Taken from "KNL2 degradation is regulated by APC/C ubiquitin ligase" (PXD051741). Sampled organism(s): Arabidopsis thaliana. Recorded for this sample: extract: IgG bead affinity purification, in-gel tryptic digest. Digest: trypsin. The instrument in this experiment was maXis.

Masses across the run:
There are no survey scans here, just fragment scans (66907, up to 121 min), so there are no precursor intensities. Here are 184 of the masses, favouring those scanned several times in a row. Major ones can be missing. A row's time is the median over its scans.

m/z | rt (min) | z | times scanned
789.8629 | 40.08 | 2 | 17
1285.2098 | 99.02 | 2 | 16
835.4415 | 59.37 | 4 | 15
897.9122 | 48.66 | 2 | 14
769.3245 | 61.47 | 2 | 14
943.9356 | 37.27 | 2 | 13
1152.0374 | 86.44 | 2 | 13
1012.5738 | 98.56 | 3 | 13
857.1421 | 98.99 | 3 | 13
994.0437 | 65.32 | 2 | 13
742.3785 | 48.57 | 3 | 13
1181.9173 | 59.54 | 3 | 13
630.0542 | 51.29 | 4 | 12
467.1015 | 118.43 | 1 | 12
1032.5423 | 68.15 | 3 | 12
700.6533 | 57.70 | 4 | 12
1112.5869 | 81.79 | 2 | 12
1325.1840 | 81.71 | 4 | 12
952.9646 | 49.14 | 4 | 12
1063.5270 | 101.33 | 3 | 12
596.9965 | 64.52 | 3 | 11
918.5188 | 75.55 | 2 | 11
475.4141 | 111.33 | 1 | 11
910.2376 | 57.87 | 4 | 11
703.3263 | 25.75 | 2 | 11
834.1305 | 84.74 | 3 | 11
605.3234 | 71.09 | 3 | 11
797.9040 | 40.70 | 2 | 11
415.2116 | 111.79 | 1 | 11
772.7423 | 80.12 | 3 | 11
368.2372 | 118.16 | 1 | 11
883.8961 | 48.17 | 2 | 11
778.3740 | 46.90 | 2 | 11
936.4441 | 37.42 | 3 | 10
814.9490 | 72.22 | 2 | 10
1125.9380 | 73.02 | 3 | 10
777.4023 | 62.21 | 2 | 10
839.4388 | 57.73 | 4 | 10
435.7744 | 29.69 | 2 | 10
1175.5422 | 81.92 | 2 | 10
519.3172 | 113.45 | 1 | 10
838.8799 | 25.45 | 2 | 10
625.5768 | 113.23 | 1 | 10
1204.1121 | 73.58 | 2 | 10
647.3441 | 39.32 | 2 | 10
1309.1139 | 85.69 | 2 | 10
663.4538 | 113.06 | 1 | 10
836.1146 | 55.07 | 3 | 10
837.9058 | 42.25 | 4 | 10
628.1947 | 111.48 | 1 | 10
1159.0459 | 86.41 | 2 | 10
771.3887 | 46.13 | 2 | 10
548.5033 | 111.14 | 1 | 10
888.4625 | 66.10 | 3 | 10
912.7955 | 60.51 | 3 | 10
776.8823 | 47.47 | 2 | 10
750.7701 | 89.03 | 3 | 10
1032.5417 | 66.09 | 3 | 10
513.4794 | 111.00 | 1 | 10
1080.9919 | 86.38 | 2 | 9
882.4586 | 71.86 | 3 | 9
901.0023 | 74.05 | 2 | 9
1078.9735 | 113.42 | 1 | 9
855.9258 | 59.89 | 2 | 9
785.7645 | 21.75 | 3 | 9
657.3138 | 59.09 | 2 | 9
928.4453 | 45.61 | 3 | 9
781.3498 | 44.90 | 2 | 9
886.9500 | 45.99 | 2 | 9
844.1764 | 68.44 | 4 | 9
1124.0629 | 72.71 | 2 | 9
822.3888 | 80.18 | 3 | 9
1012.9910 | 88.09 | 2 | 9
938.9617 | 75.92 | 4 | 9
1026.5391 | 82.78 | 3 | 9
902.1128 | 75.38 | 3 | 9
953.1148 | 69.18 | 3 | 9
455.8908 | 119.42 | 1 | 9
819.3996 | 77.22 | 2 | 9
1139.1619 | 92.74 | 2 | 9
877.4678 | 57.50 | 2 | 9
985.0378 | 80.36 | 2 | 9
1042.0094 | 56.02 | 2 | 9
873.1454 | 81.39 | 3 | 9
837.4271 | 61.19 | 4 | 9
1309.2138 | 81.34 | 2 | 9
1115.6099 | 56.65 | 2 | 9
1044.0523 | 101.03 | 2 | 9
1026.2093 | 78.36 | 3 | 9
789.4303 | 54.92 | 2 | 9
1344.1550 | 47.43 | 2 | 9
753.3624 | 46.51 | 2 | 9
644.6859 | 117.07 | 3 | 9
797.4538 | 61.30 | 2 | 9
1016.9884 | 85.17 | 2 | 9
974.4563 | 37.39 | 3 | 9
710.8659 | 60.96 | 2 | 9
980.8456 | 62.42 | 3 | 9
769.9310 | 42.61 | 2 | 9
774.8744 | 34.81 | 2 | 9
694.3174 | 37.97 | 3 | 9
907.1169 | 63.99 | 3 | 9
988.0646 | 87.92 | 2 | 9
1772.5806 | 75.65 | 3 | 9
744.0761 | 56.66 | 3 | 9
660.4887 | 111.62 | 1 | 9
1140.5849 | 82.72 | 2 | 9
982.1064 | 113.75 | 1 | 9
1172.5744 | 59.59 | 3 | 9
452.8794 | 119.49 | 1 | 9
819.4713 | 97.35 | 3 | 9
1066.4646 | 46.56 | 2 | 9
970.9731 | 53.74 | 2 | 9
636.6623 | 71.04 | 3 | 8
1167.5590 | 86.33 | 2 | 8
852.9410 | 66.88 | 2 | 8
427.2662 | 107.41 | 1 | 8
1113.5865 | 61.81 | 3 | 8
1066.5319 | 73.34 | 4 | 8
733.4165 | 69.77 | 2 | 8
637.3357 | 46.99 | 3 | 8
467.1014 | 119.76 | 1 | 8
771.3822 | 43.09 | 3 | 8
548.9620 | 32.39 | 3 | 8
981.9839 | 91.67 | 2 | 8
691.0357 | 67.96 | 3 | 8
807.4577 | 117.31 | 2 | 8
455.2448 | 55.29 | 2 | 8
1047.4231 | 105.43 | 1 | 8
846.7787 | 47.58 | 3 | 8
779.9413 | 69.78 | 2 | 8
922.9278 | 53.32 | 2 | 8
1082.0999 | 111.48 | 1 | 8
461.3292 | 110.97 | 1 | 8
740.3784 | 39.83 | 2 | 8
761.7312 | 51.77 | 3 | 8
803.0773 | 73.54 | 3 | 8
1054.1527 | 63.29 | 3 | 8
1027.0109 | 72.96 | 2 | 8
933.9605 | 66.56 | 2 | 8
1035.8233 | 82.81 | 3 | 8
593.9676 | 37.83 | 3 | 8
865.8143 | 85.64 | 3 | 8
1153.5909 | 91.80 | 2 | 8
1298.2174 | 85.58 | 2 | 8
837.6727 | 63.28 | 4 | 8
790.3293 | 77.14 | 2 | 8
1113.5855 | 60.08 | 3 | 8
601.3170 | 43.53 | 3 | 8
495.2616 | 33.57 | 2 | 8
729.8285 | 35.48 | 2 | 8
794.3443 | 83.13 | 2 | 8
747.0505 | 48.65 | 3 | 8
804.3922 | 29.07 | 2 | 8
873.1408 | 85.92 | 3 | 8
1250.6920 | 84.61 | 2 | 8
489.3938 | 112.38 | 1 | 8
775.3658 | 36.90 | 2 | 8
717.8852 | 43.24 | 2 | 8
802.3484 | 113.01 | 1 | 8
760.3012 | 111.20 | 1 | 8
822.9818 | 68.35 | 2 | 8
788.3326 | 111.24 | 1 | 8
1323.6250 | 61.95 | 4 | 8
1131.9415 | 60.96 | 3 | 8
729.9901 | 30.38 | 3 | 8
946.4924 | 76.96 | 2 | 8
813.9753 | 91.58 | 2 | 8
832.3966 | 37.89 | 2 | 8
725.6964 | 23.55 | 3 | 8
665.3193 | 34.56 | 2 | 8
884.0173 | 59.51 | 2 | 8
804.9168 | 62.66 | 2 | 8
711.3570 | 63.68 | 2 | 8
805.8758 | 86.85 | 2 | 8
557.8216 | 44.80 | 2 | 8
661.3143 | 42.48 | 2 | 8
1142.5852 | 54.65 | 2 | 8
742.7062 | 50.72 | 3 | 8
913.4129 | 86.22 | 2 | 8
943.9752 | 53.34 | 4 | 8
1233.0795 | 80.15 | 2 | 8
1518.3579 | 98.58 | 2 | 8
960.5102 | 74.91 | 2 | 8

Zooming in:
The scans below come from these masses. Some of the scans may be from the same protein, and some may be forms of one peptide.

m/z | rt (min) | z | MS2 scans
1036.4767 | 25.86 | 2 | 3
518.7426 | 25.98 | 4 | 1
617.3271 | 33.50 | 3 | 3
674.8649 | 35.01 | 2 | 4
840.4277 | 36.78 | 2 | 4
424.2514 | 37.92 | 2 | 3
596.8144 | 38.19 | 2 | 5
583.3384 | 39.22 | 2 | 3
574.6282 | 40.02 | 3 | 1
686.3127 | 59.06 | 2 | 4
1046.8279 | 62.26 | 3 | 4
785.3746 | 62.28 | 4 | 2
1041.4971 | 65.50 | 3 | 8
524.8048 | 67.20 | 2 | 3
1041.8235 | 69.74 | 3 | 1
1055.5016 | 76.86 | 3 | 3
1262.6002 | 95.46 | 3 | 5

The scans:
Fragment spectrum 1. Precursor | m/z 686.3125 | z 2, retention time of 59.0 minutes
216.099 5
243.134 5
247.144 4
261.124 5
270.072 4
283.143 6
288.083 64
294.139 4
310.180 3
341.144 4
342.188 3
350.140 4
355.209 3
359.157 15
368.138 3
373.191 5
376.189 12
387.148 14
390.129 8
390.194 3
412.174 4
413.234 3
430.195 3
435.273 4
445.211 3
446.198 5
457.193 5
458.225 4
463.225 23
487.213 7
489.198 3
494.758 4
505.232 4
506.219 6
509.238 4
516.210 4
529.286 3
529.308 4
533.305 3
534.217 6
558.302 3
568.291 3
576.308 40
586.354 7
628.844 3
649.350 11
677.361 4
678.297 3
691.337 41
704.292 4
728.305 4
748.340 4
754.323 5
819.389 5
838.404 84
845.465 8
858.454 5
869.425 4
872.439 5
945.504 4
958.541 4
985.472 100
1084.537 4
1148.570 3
Possible identities:
#1 DGDVFFDISGGSR - 0.99
Protein: RAN GTPase-activating protein 1 (RANGAP1, Q9LE82)
Explained peaks: 247.144 [internal VF], 270.072 [b3-H2O+], 288.083 [b3+], 359.157 [a4+], 376.189 [y4+], 387.148 [b4+], 445.211 [y5-H2O+], 446.198 [y5-NH3+], 463.225 [y5+], 509.238 [internal DVFF], 516.210 [b5-H2O+], 534.217 [b5+], 558.302 [y6-H2O+], 576.308 [y6+], 691.337 [y7+], 838.404 [y8+], 985.472 [y9+], 1084.537 [y10+]

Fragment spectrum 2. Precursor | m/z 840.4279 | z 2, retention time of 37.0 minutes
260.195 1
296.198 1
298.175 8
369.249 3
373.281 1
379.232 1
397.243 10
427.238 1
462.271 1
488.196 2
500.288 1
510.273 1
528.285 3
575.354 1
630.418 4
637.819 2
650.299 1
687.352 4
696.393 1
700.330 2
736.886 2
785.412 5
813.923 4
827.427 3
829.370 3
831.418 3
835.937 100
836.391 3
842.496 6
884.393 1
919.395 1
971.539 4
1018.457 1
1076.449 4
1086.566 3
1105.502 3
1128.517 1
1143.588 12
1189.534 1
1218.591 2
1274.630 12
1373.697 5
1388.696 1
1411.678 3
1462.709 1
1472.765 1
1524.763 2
Possible identities:
#1 KYGLLSVEEAEQDAK - 0.90
Protein: RAN GTPase-activating protein 1 (RANGAP1, Q9LE82)
Explained peaks: 462.271 [b4+], 510.273 [b9++], 575.354 [b5+], 831.418 [parent-H2O++], 919.395 [y8+], 1018.457 [y9+], 1105.502 [y10+], 1218.591 [y11+], 1388.696 [y13+], 1462.709 [b13+]

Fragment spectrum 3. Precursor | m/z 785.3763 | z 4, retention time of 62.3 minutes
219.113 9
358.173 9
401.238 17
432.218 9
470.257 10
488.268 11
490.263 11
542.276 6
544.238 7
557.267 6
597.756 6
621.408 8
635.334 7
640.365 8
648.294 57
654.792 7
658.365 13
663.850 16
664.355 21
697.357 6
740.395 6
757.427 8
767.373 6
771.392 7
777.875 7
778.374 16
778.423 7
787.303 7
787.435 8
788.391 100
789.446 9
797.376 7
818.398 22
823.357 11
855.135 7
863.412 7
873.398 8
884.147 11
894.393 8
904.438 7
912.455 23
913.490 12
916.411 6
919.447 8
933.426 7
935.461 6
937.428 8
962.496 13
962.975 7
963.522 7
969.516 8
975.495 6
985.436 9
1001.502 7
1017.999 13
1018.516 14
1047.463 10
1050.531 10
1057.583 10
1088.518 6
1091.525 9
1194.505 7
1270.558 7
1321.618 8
Possible identities:
#1 AFASLINSQHDLEELYLM[Oxidation]NDGISEDAAR - 0.90
Protein: RAN GTPase-activating protein 1 (RANGAP1, Q9LE82)
Explained peaks: 219.113 [b2+], 432.218 [y4+], 490.263 [b5+], 544.238 [y5-NH3+], 597.756 [y11++], 648.294 [y6+], 778.374 [b14++], 818.398 [y8+], 933.426 [y9+], 1047.463 [y10+], 1194.505 [y11+]

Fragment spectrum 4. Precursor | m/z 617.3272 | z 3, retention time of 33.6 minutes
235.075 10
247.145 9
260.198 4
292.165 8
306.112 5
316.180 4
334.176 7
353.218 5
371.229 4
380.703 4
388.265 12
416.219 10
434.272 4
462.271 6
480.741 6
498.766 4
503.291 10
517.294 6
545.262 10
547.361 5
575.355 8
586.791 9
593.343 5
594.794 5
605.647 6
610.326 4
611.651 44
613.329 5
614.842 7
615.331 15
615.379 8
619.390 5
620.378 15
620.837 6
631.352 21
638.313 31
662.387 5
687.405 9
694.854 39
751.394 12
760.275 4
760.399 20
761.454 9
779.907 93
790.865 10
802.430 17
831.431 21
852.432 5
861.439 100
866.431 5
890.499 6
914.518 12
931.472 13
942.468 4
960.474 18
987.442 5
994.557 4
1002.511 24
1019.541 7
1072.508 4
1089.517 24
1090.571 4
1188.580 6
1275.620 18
Compared with scan 2, the neutral mass is about 170.12 Da heavier. The peaks in common include scan 2's b4+ and b5+. Shifted by that mass: scan 2's y8+ to 1089.517 (y9+ here), y9+ to 1188.580 (y10+ here), y10+ to 1275.620 (y11+ here).
Possible identities:
#1 KYGLLSVEEAEQDAK[Methyl]R - 0.70
#2 KYGLLSVEEAEQDAKR[Methyl] - 0.15
Protein: RAN GTPase-activating protein 1 (RANGAP1, Q9LE82)
Explained peaks, assuming the first: 292.165 [b2+], 316.180 [y5++], 334.176 [internal YGL], 371.229 [internal GLLS], 380.703 [y6++], 388.265 [y3+], 416.219 [y7++], 462.271 [b4+], 480.741 [y8++], 503.291 [y4+], 545.262 [y9++], 547.361 [a5+], 575.355 [b5+], 594.794 [y10++], 611.651 [parent-NH3+++], 631.352 [y5+], 638.313 [y11++], 662.387 [b6+], 694.854 [y12++], 751.394 [y13++], 760.399 [y6+], 761.454 [b7+], 779.907 [y14++], 831.431 [y7+], 852.432 [y15-H2O++], 861.439 [y15++], 890.499 [b8+], 942.468 [y8-H2O+], 960.474 [y8+], 1002.511 [b9-NH3+], 1019.541 [b9+], 1089.517 [y9+], 1090.571 [b10+], 1188.580 [y10+], 1275.620 [y11+]

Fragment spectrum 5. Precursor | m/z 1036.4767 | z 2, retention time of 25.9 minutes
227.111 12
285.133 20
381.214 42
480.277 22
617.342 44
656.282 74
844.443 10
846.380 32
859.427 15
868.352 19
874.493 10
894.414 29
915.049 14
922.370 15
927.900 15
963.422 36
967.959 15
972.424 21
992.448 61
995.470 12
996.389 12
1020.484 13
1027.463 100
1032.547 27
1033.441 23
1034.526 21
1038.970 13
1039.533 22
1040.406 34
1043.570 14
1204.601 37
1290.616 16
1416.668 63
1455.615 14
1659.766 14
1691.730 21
Possible identities:
#1 HFQNEPDGDGTSAVHVYAK - 0.99
Protein: RAN GTPase-activating protein 1 (RANGAP1, Q9LE82)
Explained peaks: 285.133 [b2+], 381.214 [y3+], 480.277 [y4+], 617.342 [y5+], 656.282 [b5+], 846.380 [b16++], 868.352 [b7+], 874.493 [y8+], 894.414 [y17++], 927.900 [b17++], 963.422 [b18++], 967.959 [y18++], 1027.463 [parent-H2O++], 1032.547 [y10+], 1040.406 [b9+], 1204.601 [y12+], 1416.668 [y14+], 1455.615 [b14+], 1659.766 [y16+], 1691.730 [b16+]

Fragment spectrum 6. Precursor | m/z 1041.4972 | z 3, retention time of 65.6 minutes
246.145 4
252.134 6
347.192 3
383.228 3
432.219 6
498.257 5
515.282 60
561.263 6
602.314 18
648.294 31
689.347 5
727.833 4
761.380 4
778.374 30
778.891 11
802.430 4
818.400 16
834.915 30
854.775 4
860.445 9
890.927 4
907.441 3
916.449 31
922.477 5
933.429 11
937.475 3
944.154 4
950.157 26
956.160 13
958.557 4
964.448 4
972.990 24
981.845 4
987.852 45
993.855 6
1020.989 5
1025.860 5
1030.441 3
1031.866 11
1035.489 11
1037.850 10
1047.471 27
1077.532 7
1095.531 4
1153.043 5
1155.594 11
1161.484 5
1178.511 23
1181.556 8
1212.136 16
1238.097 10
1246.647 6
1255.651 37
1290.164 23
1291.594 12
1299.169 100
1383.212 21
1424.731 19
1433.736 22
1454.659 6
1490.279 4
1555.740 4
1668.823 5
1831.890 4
Against scan 3, the neutral mass is about 16.01 Da lighter. Recurring here: scan 3's b14++, y4+, y6+, y8+, y9+ and y10+. Moved by the same mass: that scan's y11+ to 1178.511.
Possible identities:
#1 AFASLINSQHDLEELYLMNDGISEDAAR - 0.90
Protein: RAN GTPase-activating protein 1 (RANGAP1, Q9LE82)
Explained peaks: 432.219 [y4+], 561.263 [y5+], 648.294 [y6+], 727.833 [y13++], 761.380 [y7+], 778.374 [b14++], 818.400 [y8+], 834.915 [b15++], 907.441 [b16-H2O++], 916.449 [b16++], 933.429 [y9+], 972.990 [b17++], 1030.441 [y10-NH3+], 1035.489 [parent-H2O+++], 1047.471 [y10+], 1095.531 [b19++], 1153.043 [b20++], 1161.484 [y11-NH3+], 1178.511 [y11+], 1181.556 [b21++], 1238.097 [b22++], 1291.594 [y12+], 1454.659 [y13+], 1555.740 [b14+], 1668.823 [b15+], 1831.890 [b16+]

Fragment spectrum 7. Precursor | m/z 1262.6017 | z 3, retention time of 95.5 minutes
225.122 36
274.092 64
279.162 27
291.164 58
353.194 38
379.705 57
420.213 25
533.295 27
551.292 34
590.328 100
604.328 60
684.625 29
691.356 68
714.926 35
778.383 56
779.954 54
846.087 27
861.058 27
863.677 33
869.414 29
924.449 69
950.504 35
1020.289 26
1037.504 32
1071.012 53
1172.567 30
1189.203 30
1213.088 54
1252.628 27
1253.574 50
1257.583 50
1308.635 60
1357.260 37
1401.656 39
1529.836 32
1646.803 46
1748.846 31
Possible identities:
#1 DQLTEVDLSDFVAGRPEAEALEVMNMFSSALEGSK - 0.60
Protein: RAN GTPase-activating protein 1 (RANGAP1, Q9LE82), if the peptide is right
Explained peaks: 291.164 [y3+], 420.213 [y4+], 533.295 [y5+], 604.328 [y6+], 691.356 [y7+], 778.383 [y8+], 1308.635 [b24++], 1646.803 [b15+]

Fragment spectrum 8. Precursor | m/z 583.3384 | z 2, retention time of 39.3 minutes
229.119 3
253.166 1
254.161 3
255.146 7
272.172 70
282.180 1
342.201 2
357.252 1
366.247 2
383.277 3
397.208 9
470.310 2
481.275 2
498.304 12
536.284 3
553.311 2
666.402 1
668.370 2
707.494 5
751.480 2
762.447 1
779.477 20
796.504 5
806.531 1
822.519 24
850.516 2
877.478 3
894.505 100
Possible identities:
#1 DLLRPLADPR - 0.99
Protein: RAN GTPase-activating protein 1 (RANGAP1, Q9LE82)
Explained peaks: 229.119 [b2+], 254.161 [y2-H2O+], 255.146 [y2-NH3+], 272.172 [y2+], 282.180 [internal PLA], 342.201 [b3+], 383.277 [internal LLR], 397.208 [internal PLAD], 470.310 [a4+], 481.275 [b4-NH3+], 498.304 [b4+], 553.311 [y5-H2O+], 668.370 [y6+], 751.480 [a7+], 762.447 [b7-NH3+], 779.477 [b7+], 877.478 [b8-NH3+], 894.505 [b8+]

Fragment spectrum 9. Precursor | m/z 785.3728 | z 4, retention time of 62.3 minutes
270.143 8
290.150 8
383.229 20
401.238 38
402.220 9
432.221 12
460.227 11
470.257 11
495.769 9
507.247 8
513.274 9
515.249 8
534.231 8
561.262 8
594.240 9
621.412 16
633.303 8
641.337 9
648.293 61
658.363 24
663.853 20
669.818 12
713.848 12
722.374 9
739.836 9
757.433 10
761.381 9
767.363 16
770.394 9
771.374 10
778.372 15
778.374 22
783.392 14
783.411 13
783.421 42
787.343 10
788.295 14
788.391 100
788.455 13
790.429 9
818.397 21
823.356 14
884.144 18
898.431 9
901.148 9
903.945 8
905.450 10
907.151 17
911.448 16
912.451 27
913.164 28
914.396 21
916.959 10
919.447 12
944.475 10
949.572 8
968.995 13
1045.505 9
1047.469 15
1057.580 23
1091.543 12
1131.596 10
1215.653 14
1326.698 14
Same precursor as scan 3 and at about the same time. The peaks in common include that scan's b14++, y4+, y6+, y8+ and y10+.
Possible identities:
#1 AFASLINSQHDLEELYLM[Oxidation]NDGISEDAAR - 0.90
Protein: RAN GTPase-activating protein 1 (RANGAP1, Q9LE82)
Explained peaks: 290.150 [b3+], 432.221 [y4+], 561.262 [y5+], 648.293 [y6+], 713.848 [b13++], 761.381 [y7+], 778.374 [b14++], 818.397 [y8+], 1047.469 [y10+]

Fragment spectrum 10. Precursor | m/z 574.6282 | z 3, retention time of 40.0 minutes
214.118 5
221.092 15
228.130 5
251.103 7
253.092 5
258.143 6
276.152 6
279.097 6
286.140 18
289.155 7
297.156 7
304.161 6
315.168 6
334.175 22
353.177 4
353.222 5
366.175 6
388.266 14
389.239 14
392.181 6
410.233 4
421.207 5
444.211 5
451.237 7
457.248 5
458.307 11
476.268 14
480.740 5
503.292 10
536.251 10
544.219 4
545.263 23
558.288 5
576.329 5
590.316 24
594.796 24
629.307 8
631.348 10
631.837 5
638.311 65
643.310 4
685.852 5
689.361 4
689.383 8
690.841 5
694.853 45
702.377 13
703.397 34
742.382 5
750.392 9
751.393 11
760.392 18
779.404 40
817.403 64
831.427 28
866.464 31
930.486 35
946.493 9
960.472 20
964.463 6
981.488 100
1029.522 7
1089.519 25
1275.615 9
Possible identities:
#1 YGLLSVEEAEQDAK[Methyl]R - 0.70
#2 YGLLSVEEAEQDAKR[Methyl] - 0.15
Protein: RAN GTPase-activating protein 1 (RANGAP1, Q9LE82)
Explained peaks, assuming the first: 221.092 [b2+], 334.175 [b3+], 388.266 [y3+], 480.740 [y8++], 503.292 [y4+], 536.251 [y9-H2O++], 545.263 [y9++], 594.796 [y10++], 629.307 [y11-H2O++], 631.348 [y5+], 638.311 [y11++], 685.852 [y12-H2O++], 694.853 [y12++], 742.382 [y6-H2O+], 751.393 [y13++], 760.392 [y6+], 831.427 [y7+], 960.472 [y8+], 1089.519 [y9+], 1275.615 [y11+]

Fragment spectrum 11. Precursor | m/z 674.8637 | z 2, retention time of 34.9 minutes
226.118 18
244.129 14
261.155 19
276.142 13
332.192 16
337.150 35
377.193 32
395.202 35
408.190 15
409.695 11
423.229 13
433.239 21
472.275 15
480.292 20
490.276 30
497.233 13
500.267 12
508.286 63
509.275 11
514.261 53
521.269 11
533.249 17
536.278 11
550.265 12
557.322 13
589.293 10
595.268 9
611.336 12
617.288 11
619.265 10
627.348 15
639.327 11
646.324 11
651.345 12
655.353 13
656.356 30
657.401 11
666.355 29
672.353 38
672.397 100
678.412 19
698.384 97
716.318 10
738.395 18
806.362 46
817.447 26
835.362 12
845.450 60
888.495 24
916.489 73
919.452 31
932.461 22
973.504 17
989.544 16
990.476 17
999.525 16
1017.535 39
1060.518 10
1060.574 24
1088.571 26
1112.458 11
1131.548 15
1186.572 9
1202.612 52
Possible identities:
#1 RIEDLAFATANK - 0.99
Protein: RAN GTPase-activating protein 1 (RANGAP1, Q9LE82)
Explained peaks: 244.129 [y2-NH3+], 261.155 [y2+], 332.192 [y3+], 423.229 [b7++], 433.239 [y4+], 497.233 [b4-NH3+], 500.267 [b9-H2O++], 509.275 [b9++], 514.261 [b4+], 536.278 [b10-NH3++], 627.348 [b5+], 651.345 [y6+], 666.355 [parent-NH3++], 698.384 [b6+], 817.447 [y8-H2O+], 845.450 [b7+], 888.495 [a8+], 916.489 [b8+], 989.544 [a9+], 999.525 [b9-H2O+], 1017.535 [b9+], 1060.574 [a10+], 1088.571 [b10+], 1202.612 [b11+]

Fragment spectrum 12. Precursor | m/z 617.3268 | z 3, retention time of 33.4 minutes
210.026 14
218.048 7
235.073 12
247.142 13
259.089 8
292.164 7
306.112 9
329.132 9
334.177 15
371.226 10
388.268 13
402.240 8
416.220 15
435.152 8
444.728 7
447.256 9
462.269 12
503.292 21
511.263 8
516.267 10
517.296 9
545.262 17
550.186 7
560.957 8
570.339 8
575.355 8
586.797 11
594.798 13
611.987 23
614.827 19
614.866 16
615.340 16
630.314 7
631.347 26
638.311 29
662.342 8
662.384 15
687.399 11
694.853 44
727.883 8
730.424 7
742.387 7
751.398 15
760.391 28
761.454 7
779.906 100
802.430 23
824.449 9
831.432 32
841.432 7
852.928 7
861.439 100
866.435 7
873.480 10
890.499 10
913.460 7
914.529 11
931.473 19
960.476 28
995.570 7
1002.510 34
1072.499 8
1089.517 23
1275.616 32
Against scan 2, this peptide measures about 170.12 Da heavier. Recurring here: that scan's b4+ and b5+. Moved by the same mass: that scan's y8+ to 1089.517 (y9+ here), y10+ to 1275.616 (y11+ here).
Possible identities:
#1 KYGLLSVEEAEQDAK[Methyl]R - 0.70
#2 KYGLLSVEEAEQDAKR[Methyl] - 0.15
Protein: RAN GTPase-activating protein 1 (RANGAP1, Q9LE82)
Explained peaks, assuming the first: 292.164 [b2+], 334.177 [internal YGL], 371.226 [internal GLLS], 388.268 [y3+], 416.220 [y7++], 462.269 [b4+], 503.292 [y4+], 545.262 [y9++], 575.355 [b5+], 594.798 [y10++], 631.347 [y5+], 638.311 [y11++], 662.384 [b6+], 694.853 [y12++], 742.387 [y6-H2O+], 751.398 [y13++], 760.391 [y6+], 761.454 [b7+], 779.906 [y14++], 831.432 [y7+], 852.928 [y15-NH3++], 861.439 [y15++], 873.480 [b8-NH3+], 890.499 [b8+], 960.476 [y8+], 1002.510 [b9-NH3+], 1072.499 [y9-NH3+], 1089.517 [y9+], 1275.616 [y11+]

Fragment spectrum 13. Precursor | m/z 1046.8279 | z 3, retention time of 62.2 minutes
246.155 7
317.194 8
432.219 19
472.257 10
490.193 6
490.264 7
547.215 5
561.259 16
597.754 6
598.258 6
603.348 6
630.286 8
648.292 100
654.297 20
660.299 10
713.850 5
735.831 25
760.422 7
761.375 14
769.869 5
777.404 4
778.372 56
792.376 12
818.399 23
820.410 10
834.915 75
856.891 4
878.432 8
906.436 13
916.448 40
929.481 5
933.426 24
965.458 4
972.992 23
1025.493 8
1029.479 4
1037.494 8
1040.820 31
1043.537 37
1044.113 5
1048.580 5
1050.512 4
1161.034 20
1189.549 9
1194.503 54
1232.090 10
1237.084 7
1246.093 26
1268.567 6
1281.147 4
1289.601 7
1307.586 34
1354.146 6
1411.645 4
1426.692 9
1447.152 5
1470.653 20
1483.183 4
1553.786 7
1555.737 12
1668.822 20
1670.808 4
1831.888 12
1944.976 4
The same neutral mass as scan 9, in a different charge state and at about the same time. Recurring here: scan 9's b13++, b14++, y4+, y5+, y6+, y7+ and y8+.
Possible identities:
#1 AFASLINSQHDLEELYLM[Oxidation]NDGISEDAAR - 0.99
Protein: RAN GTPase-activating protein 1 (RANGAP1, Q9LE82)
Explained peaks: 246.155 [y2+], 317.194 [y3+], 432.219 [y4+], 472.257 [b5-H2O+], 490.193 [internal LM[Oxidation]ND], 490.264 [b5+], 561.259 [y5+], 597.754 [y11++], 598.258 [y11++ isotope], 603.348 [b6+], 630.286 [y6-H2O+], 648.292 [y6+], 654.297 [y12++], 713.850 [b13++], 735.831 [y13++], 761.375 [y7+], 769.869 [b14-NH3++], 778.372 [b14++], 792.376 [y14++], 818.399 [y8+], 834.915 [b15++], 856.891 [y15++], 916.448 [b16++], 933.426 [y9+], 972.992 [b17++], 1025.493 [parent-CH4SO+++], 1037.494 [b18-H2O++], 1040.820 [parent-H2O+++], 1161.034 [b20++], 1189.549 [b21++], 1194.503 [y11+], 1237.084 [b22-H2O++], 1246.093 [b22++], 1268.567 [y22++], 1289.601 [b23++], 1307.586 [y12+], 1354.146 [b24++], 1411.645 [b25++], 1426.692 [b13+], 1447.152 [b26++], 1470.653 [y13+], 1555.737 [b14+], 1668.822 [b15+], 1831.888 [b16+], 1944.976 [b17+]

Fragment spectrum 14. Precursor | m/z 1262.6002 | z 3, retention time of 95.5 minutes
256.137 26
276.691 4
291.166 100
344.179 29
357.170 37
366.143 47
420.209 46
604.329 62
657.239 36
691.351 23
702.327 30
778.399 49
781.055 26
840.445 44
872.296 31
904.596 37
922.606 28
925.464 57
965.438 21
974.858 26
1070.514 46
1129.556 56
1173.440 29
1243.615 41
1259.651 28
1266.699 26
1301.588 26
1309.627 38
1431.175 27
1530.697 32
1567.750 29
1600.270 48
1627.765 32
Possible identities:
#1 DQLTEVDLSDFVAGRPEAEALEVMNMFSSALEGSK - 0.90
Protein: RAN GTPase-activating protein 1 (RANGAP1, Q9LE82)
Explained peaks: 291.166 [y3+], 344.179 [internal LTE], 420.209 [y4+], 604.329 [y6+], 778.399 [y8+], 925.464 [y9+], 1070.514 [y20++], 1301.588 [y12+], 1431.175 [b26++], 1600.270 [y30++]

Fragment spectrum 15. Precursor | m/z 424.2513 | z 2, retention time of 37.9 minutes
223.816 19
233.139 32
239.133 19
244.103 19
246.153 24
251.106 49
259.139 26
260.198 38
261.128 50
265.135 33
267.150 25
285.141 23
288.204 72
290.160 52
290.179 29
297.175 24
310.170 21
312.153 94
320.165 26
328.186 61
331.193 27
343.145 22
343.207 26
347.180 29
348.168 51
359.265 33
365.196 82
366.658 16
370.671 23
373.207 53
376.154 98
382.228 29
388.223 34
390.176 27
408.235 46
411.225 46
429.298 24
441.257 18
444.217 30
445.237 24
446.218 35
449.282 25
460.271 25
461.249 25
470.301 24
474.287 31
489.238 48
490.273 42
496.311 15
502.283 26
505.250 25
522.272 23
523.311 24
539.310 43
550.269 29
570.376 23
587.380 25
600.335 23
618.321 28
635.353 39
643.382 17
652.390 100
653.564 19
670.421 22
Possible identities:
#1 LM[Oxidation]LDVIK - 0.55
Protein: RAN GTPase-activating protein 1 (RANGAP1, Q9LE82), if the peptide is right
Explained peaks: 260.198 [y2+], 261.128 [b2+], 359.265 [y3+], 474.287 [y4+], 489.238 [b4+], 587.380 [y5+]

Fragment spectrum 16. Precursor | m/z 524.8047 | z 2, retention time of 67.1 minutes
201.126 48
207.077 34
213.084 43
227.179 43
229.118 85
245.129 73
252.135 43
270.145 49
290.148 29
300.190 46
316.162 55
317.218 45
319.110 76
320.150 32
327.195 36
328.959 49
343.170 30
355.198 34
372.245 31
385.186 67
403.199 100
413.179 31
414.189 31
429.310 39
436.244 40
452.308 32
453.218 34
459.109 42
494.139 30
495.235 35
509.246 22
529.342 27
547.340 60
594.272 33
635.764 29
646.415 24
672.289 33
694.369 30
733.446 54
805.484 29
Possible identities:
#1 [Delta:H(2)C(2)]-FAASVLSSIK - 0.40
Protein: RAN GTPase-activating protein 1 (RANGAP1, Q9LE82), if the peptide is right
Explained peaks: 245.129 [b2+], 300.190 [internal SVL], 316.162 [b3+], 385.186 [b4-H2O+], 403.199 [b4+], 529.342 [y5-H2O+], 547.340 [y5+], 646.415 [y6+], 733.446 [y7+]

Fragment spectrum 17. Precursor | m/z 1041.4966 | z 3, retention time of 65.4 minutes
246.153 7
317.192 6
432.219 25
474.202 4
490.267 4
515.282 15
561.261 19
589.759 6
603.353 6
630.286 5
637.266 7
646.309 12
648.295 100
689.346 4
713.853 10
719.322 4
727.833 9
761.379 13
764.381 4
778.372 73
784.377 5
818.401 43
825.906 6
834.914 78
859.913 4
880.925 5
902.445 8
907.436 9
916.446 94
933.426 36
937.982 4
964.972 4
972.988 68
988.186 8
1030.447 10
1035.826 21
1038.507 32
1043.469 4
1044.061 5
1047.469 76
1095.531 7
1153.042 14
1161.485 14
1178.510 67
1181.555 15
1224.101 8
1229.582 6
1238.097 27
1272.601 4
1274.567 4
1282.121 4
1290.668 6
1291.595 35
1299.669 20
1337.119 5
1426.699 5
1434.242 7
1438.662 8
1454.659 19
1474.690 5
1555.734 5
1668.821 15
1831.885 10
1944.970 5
Same precursor as scan 6 and at about the same time. Recurring here: that scan's y7+, y8+, y9+, y10+, y11+, y12+, y13+ and y13++.
Possible identities:
#1 AFASLINSQHDLEELYLMNDGISEDAAR - 0.99
Protein: RAN GTPase-activating protein 1 (RANGAP1, Q9LE82)
Explained peaks: 317.192 [y3+], 432.219 [y4+], 474.202 [internal LMND], 490.267 [b5+], 561.261 [y5+], 589.759 [y11++], 603.353 [b6+], 630.286 [y6-H2O+], 648.295 [y6+], 713.853 [b13++], 719.322 [y13-NH3++], 727.833 [y13++], 761.379 [y7+], 778.372 [b14++], 784.377 [y14++], 818.401 [y8+], 825.906 [b15-H2O++], 834.914 [b15++], 907.436 [b16-H2O++], 916.446 [b16++], 933.426 [y9+], 972.988 [b17++], 1030.447 [y10-NH3+], 1035.826 [parent-NH3+++], 1038.507 [b18++], 1047.469 [y10+], 1095.531 [b19++], 1153.042 [b20++], 1161.485 [y11-NH3+], 1178.510 [y11+], 1181.555 [b21++], 1229.582 [b22-NH3++], 1238.097 [b22++], 1272.601 [b23-H2O++], 1274.567 [y12-NH3+], 1291.595 [y12+], 1337.119 [b24-H2O++], 1426.699 [b13+], 1454.659 [y13+], 1474.690 [b27++], 1555.734 [b14+], 1668.821 [b15+], 1831.885 [b16+], 1944.970 [b17+]

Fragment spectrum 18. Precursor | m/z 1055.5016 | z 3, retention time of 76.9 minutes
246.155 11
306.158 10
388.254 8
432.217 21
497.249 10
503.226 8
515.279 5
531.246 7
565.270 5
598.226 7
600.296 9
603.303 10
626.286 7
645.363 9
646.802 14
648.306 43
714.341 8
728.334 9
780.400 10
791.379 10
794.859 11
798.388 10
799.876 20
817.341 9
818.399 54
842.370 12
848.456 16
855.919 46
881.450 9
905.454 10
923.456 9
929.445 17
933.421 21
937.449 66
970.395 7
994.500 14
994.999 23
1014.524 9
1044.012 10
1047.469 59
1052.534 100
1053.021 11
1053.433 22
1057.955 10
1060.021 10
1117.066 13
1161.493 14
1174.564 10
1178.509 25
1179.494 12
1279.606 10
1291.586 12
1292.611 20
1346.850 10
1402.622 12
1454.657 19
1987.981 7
Possible identities:
#1 [Acetyl]-AFASLINSQHDLEELYLMNDGISEDAAR - 0.25
Protein: RAN GTPase-activating protein 1 (RANGAP1, Q9LE82), if the peptide is right
Explained peaks: 246.155 [y2+], 432.217 [y4+], 645.363 [b6+], 818.399 [y8+], 855.919 [b15++], 933.421 [y9+], 937.449 [b16++], 1047.469 [y10+], 1161.493 [y11-NH3+], 1178.509 [y11+], 1291.586 [y12+], 1454.657 [y13+]

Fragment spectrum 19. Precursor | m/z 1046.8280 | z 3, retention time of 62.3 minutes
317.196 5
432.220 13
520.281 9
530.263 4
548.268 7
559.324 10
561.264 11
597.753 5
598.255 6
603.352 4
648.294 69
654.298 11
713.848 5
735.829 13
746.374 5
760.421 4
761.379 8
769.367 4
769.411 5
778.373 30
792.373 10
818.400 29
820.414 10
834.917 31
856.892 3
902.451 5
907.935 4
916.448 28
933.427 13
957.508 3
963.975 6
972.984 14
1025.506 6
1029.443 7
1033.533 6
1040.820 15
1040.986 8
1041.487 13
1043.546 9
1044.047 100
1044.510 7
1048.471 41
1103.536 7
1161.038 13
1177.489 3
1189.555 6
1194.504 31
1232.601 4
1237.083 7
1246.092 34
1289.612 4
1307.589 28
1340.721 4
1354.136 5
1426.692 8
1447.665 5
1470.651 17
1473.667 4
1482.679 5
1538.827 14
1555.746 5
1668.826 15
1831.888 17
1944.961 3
Same neutral mass as scan 9, in a different charge state and at about the same time. The peaks in common include scan 9's b13++, b14++, y4+, y5+, y6+, y7+ and y8+.
Possible identities:
#1 AFASLINSQHDLEELYLM[Oxidation]NDGISEDAAR - 0.99
Protein: RAN GTPase-activating protein 1 (RANGAP1, Q9LE82)
Explained peaks: 317.196 [y3+], 432.220 [y4+], 561.264 [y5+], 597.753 [y11++], 598.255 [y11++ isotope], 603.352 [b6+], 648.294 [y6+], 654.298 [y12++], 713.848 [b13++], 735.829 [y13++], 761.379 [y7+], 769.367 [b14-H2O++], 778.373 [b14++], 792.373 [y14++], 818.400 [y8+], 834.917 [b15++], 856.892 [y15++], 907.935 [b16-NH3++], 916.448 [b16++], 933.427 [y9+], 963.975 [b17-H2O++], 972.984 [b17++], 1040.820 [parent-H2O+++], 1103.536 [b19++], 1161.038 [b20++], 1177.489 [y11-NH3+], 1189.555 [b21++], 1194.504 [y11+], 1237.083 [b22-H2O++], 1246.092 [b22++], 1289.612 [b23++], 1307.589 [y12+], 1354.136 [b24++], 1426.692 [b13+], 1470.651 [y13+], 1473.667 [b27-H2O++], 1482.679 [b27++], 1555.746 [b14+], 1668.826 [b15+], 1831.888 [b16+], 1944.961 [b17+]

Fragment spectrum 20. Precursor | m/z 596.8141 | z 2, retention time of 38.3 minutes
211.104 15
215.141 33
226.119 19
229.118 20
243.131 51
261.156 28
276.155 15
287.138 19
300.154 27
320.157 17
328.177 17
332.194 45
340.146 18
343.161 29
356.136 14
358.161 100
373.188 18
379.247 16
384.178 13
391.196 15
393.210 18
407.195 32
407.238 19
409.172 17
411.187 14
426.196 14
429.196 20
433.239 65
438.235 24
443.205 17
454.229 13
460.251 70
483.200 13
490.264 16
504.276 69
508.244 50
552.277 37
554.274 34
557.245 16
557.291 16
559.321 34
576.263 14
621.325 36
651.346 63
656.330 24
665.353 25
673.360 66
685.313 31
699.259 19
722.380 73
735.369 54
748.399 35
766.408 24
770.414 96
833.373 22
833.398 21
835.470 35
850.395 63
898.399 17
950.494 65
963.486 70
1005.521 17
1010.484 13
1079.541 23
Relative to scan 11, this peptide measures about 156.10 Da lighter. Recurring here: that scan's y2+, y3+, y4+ and y6+. Moved by the same mass: that scan's b4+ to 358.161 (b3+ here).
Possible identities:
#1 IEDLAFATANK - 0.99
Protein: RAN GTPase-activating protein 1 (RANGAP1, Q9LE82)
Explained peaks: 215.141 [a2+], 243.131 [b2+], 261.156 [y2+], 300.154 [internal DLA], 332.194 [y3+], 340.146 [b3-H2O+], 358.161 [b3+], 391.196 [internal AFAT], 429.196 [internal EDLA], 433.239 [y4+], 504.276 [y5+], 651.346 [y6+], 722.380 [y7+], 835.470 [y8+], 950.494 [y9+], 1079.541 [y10+]

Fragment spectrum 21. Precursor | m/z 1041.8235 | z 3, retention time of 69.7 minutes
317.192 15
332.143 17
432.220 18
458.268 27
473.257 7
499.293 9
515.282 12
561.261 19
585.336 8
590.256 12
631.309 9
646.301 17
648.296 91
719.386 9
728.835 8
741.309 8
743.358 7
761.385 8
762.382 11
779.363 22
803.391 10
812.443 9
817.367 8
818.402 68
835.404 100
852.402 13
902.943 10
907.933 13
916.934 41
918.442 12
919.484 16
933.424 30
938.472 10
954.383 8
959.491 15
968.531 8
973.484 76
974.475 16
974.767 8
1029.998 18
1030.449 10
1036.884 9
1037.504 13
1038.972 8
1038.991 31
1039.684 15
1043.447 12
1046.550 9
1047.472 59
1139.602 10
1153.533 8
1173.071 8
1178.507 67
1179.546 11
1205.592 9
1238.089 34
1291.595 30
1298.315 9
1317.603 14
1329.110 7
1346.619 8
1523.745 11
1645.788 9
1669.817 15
Compared with scan 6, the neutral mass is about 0.98 Da heavier. Recurring here: that scan's y5+, y6+, y7+, y8+, y9+, y10+, y11+ and y12+. Moved by the same mass, divided by the ion's charge: that scan's b15+ to 1669.817, b15++ to 835.404, b16++ to 916.934, b17++ to 973.484, b20++ to 1153.533.
Possible identities:
#1 AFASLIN[Deamidated]SQHDLEELYLMNDGISEDAAR - 0.65
#2 AFASLINSQ[Deamidated]HDLEELYLMNDGISEDAAR - 0.10
Protein: RAN GTPase-activating protein 1 (RANGAP1, Q9LE82), if the peptide is right
Explained peaks, assuming the first: 317.192 [y3+], 432.220 [y4+], 561.261 [y5+], 585.336 [b6-H2O+], 646.301 [y12++], 648.296 [y6+], 743.358 [y7-H2O+], 761.385 [y7+], 818.402 [y8+], 835.404 [b15++], 907.933 [b16-H2O++], 916.934 [b16++], 933.424 [y9+], 973.484 [b17++], 1029.998 [b18-H2O++], 1030.449 [y10-NH3+], 1038.991 [b18++], 1047.472 [y10+], 1153.533 [b20++], 1178.507 [y11+], 1291.595 [y12+], 1317.603 [y23++], 1346.619 [b24++], 1669.817 [b15+]

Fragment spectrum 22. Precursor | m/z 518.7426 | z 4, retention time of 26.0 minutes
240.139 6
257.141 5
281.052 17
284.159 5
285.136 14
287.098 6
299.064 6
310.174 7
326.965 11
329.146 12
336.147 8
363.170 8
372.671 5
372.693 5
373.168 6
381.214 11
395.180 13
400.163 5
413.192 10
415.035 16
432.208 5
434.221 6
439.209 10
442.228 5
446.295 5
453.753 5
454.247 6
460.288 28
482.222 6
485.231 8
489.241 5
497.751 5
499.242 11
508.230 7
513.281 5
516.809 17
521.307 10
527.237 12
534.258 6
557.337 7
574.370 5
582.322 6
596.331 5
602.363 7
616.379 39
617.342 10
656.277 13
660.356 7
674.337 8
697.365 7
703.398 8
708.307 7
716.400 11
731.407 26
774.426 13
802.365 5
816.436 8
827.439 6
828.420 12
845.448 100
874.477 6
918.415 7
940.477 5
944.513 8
The same neutral mass as scan 5, in a different charge state and at about the same time. The peaks in common include that scan's b2+, b5+, y3+, y5+ and y8+.
Possible identities:
#1 HFQNEPDGDGTSAVHVYAK - 0.90
Protein: RAN GTPase-activating protein 1 (RANGAP1, Q9LE82)
Explained peaks: 257.141 [a2+], 285.136 [b2+], 381.214 [y3+], 395.180 [b3-H2O+], 413.192 [b3+], 499.242 [a4+], 527.237 [b4+], 617.342 [y5+], 656.277 [b5+], 716.400 [y6+], 874.477 [y8+]

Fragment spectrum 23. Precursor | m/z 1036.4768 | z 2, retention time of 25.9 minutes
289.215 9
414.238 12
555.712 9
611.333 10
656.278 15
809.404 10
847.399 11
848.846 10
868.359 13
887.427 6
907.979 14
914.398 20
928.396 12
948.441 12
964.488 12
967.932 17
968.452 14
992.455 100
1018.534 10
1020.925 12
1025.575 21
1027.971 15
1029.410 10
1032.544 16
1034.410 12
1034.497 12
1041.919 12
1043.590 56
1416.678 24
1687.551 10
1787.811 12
The same precursor as scan 5 and at about the same time. The peaks in common include that scan's b5+, b7+, y10+ and y14+.
Possible identities:
#1 HFQNEPDGDGTSAVHVYAK - 0.90
Protein: RAN GTPase-activating protein 1 (RANGAP1, Q9LE82)
Explained peaks: 656.278 [b5+], 868.359 [b7+], 967.932 [y18++], 1027.971 [parent-NH3++], 1032.544 [y10+], 1416.678 [y14+], 1787.811 [y17+]

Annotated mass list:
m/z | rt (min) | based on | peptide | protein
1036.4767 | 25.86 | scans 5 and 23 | HFQNEPDGDGTSAVHVYAK | RANGAP1
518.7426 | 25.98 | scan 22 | HFQNEPDGDGTSAVHVYAK | RANGAP1
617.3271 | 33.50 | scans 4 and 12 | KYGLLSVEEAEQDAK[Methyl]R (site uncertain) | RANGAP1
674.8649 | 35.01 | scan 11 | RIEDLAFATANK | RANGAP1
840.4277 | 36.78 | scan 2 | KYGLLSVEEAEQDAK | RANGAP1
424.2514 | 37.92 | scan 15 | LM[Oxidation]LDVIK (uncertain) | RANGAP1, if the peptide is right
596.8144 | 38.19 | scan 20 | IEDLAFATANK | RANGAP1
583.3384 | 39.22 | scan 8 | DLLRPLADPR | RANGAP1
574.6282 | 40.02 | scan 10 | YGLLSVEEAEQDAK[Methyl]R (site uncertain) | RANGAP1
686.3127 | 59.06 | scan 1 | DGDVFFDISGGSR | RANGAP1
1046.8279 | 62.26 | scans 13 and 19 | AFASLINSQHDLEELYLM[Oxidation]NDGISEDAAR | RANGAP1
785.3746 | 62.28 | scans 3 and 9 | AFASLINSQHDLEELYLM[Oxidation]NDGISEDAAR | RANGAP1
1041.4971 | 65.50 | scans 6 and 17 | AFASLINSQHDLEELYLMNDGISEDAAR | RANGAP1
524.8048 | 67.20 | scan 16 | [Delta:H(2)C(2)]-FAASVLSSIK (only a guess) | RANGAP1, if the peptide is right
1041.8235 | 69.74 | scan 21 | AFASLIN[Deamidated]SQHDLEELYLMNDGISEDAAR (uncertain) | RANGAP1, if the peptide is right
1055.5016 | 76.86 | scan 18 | [Acetyl]-AFASLINSQHDLEELYLMNDGISEDAAR (only a guess) | RANGAP1, if the peptide is right
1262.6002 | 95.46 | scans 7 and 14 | DQLTEVDLSDFVAGRPEAEALEVMNMFSSALEGSK | RANGAP1

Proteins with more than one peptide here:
- Scans 1, 2, 3, 4, 5, 6, 8, 9, 10, 11, 12, 13, 14, 17, 19, 20, 22 and 23: 10 peptides of RAN GTPase-activating protein 1 (RANGAP1, Q9LE82). These scans cover residues 45-90, 115-127, 137-146, 176-210 and 228-255 of its 535 residues. Scans 7, 15, 16, 18 and 21 may belong here too.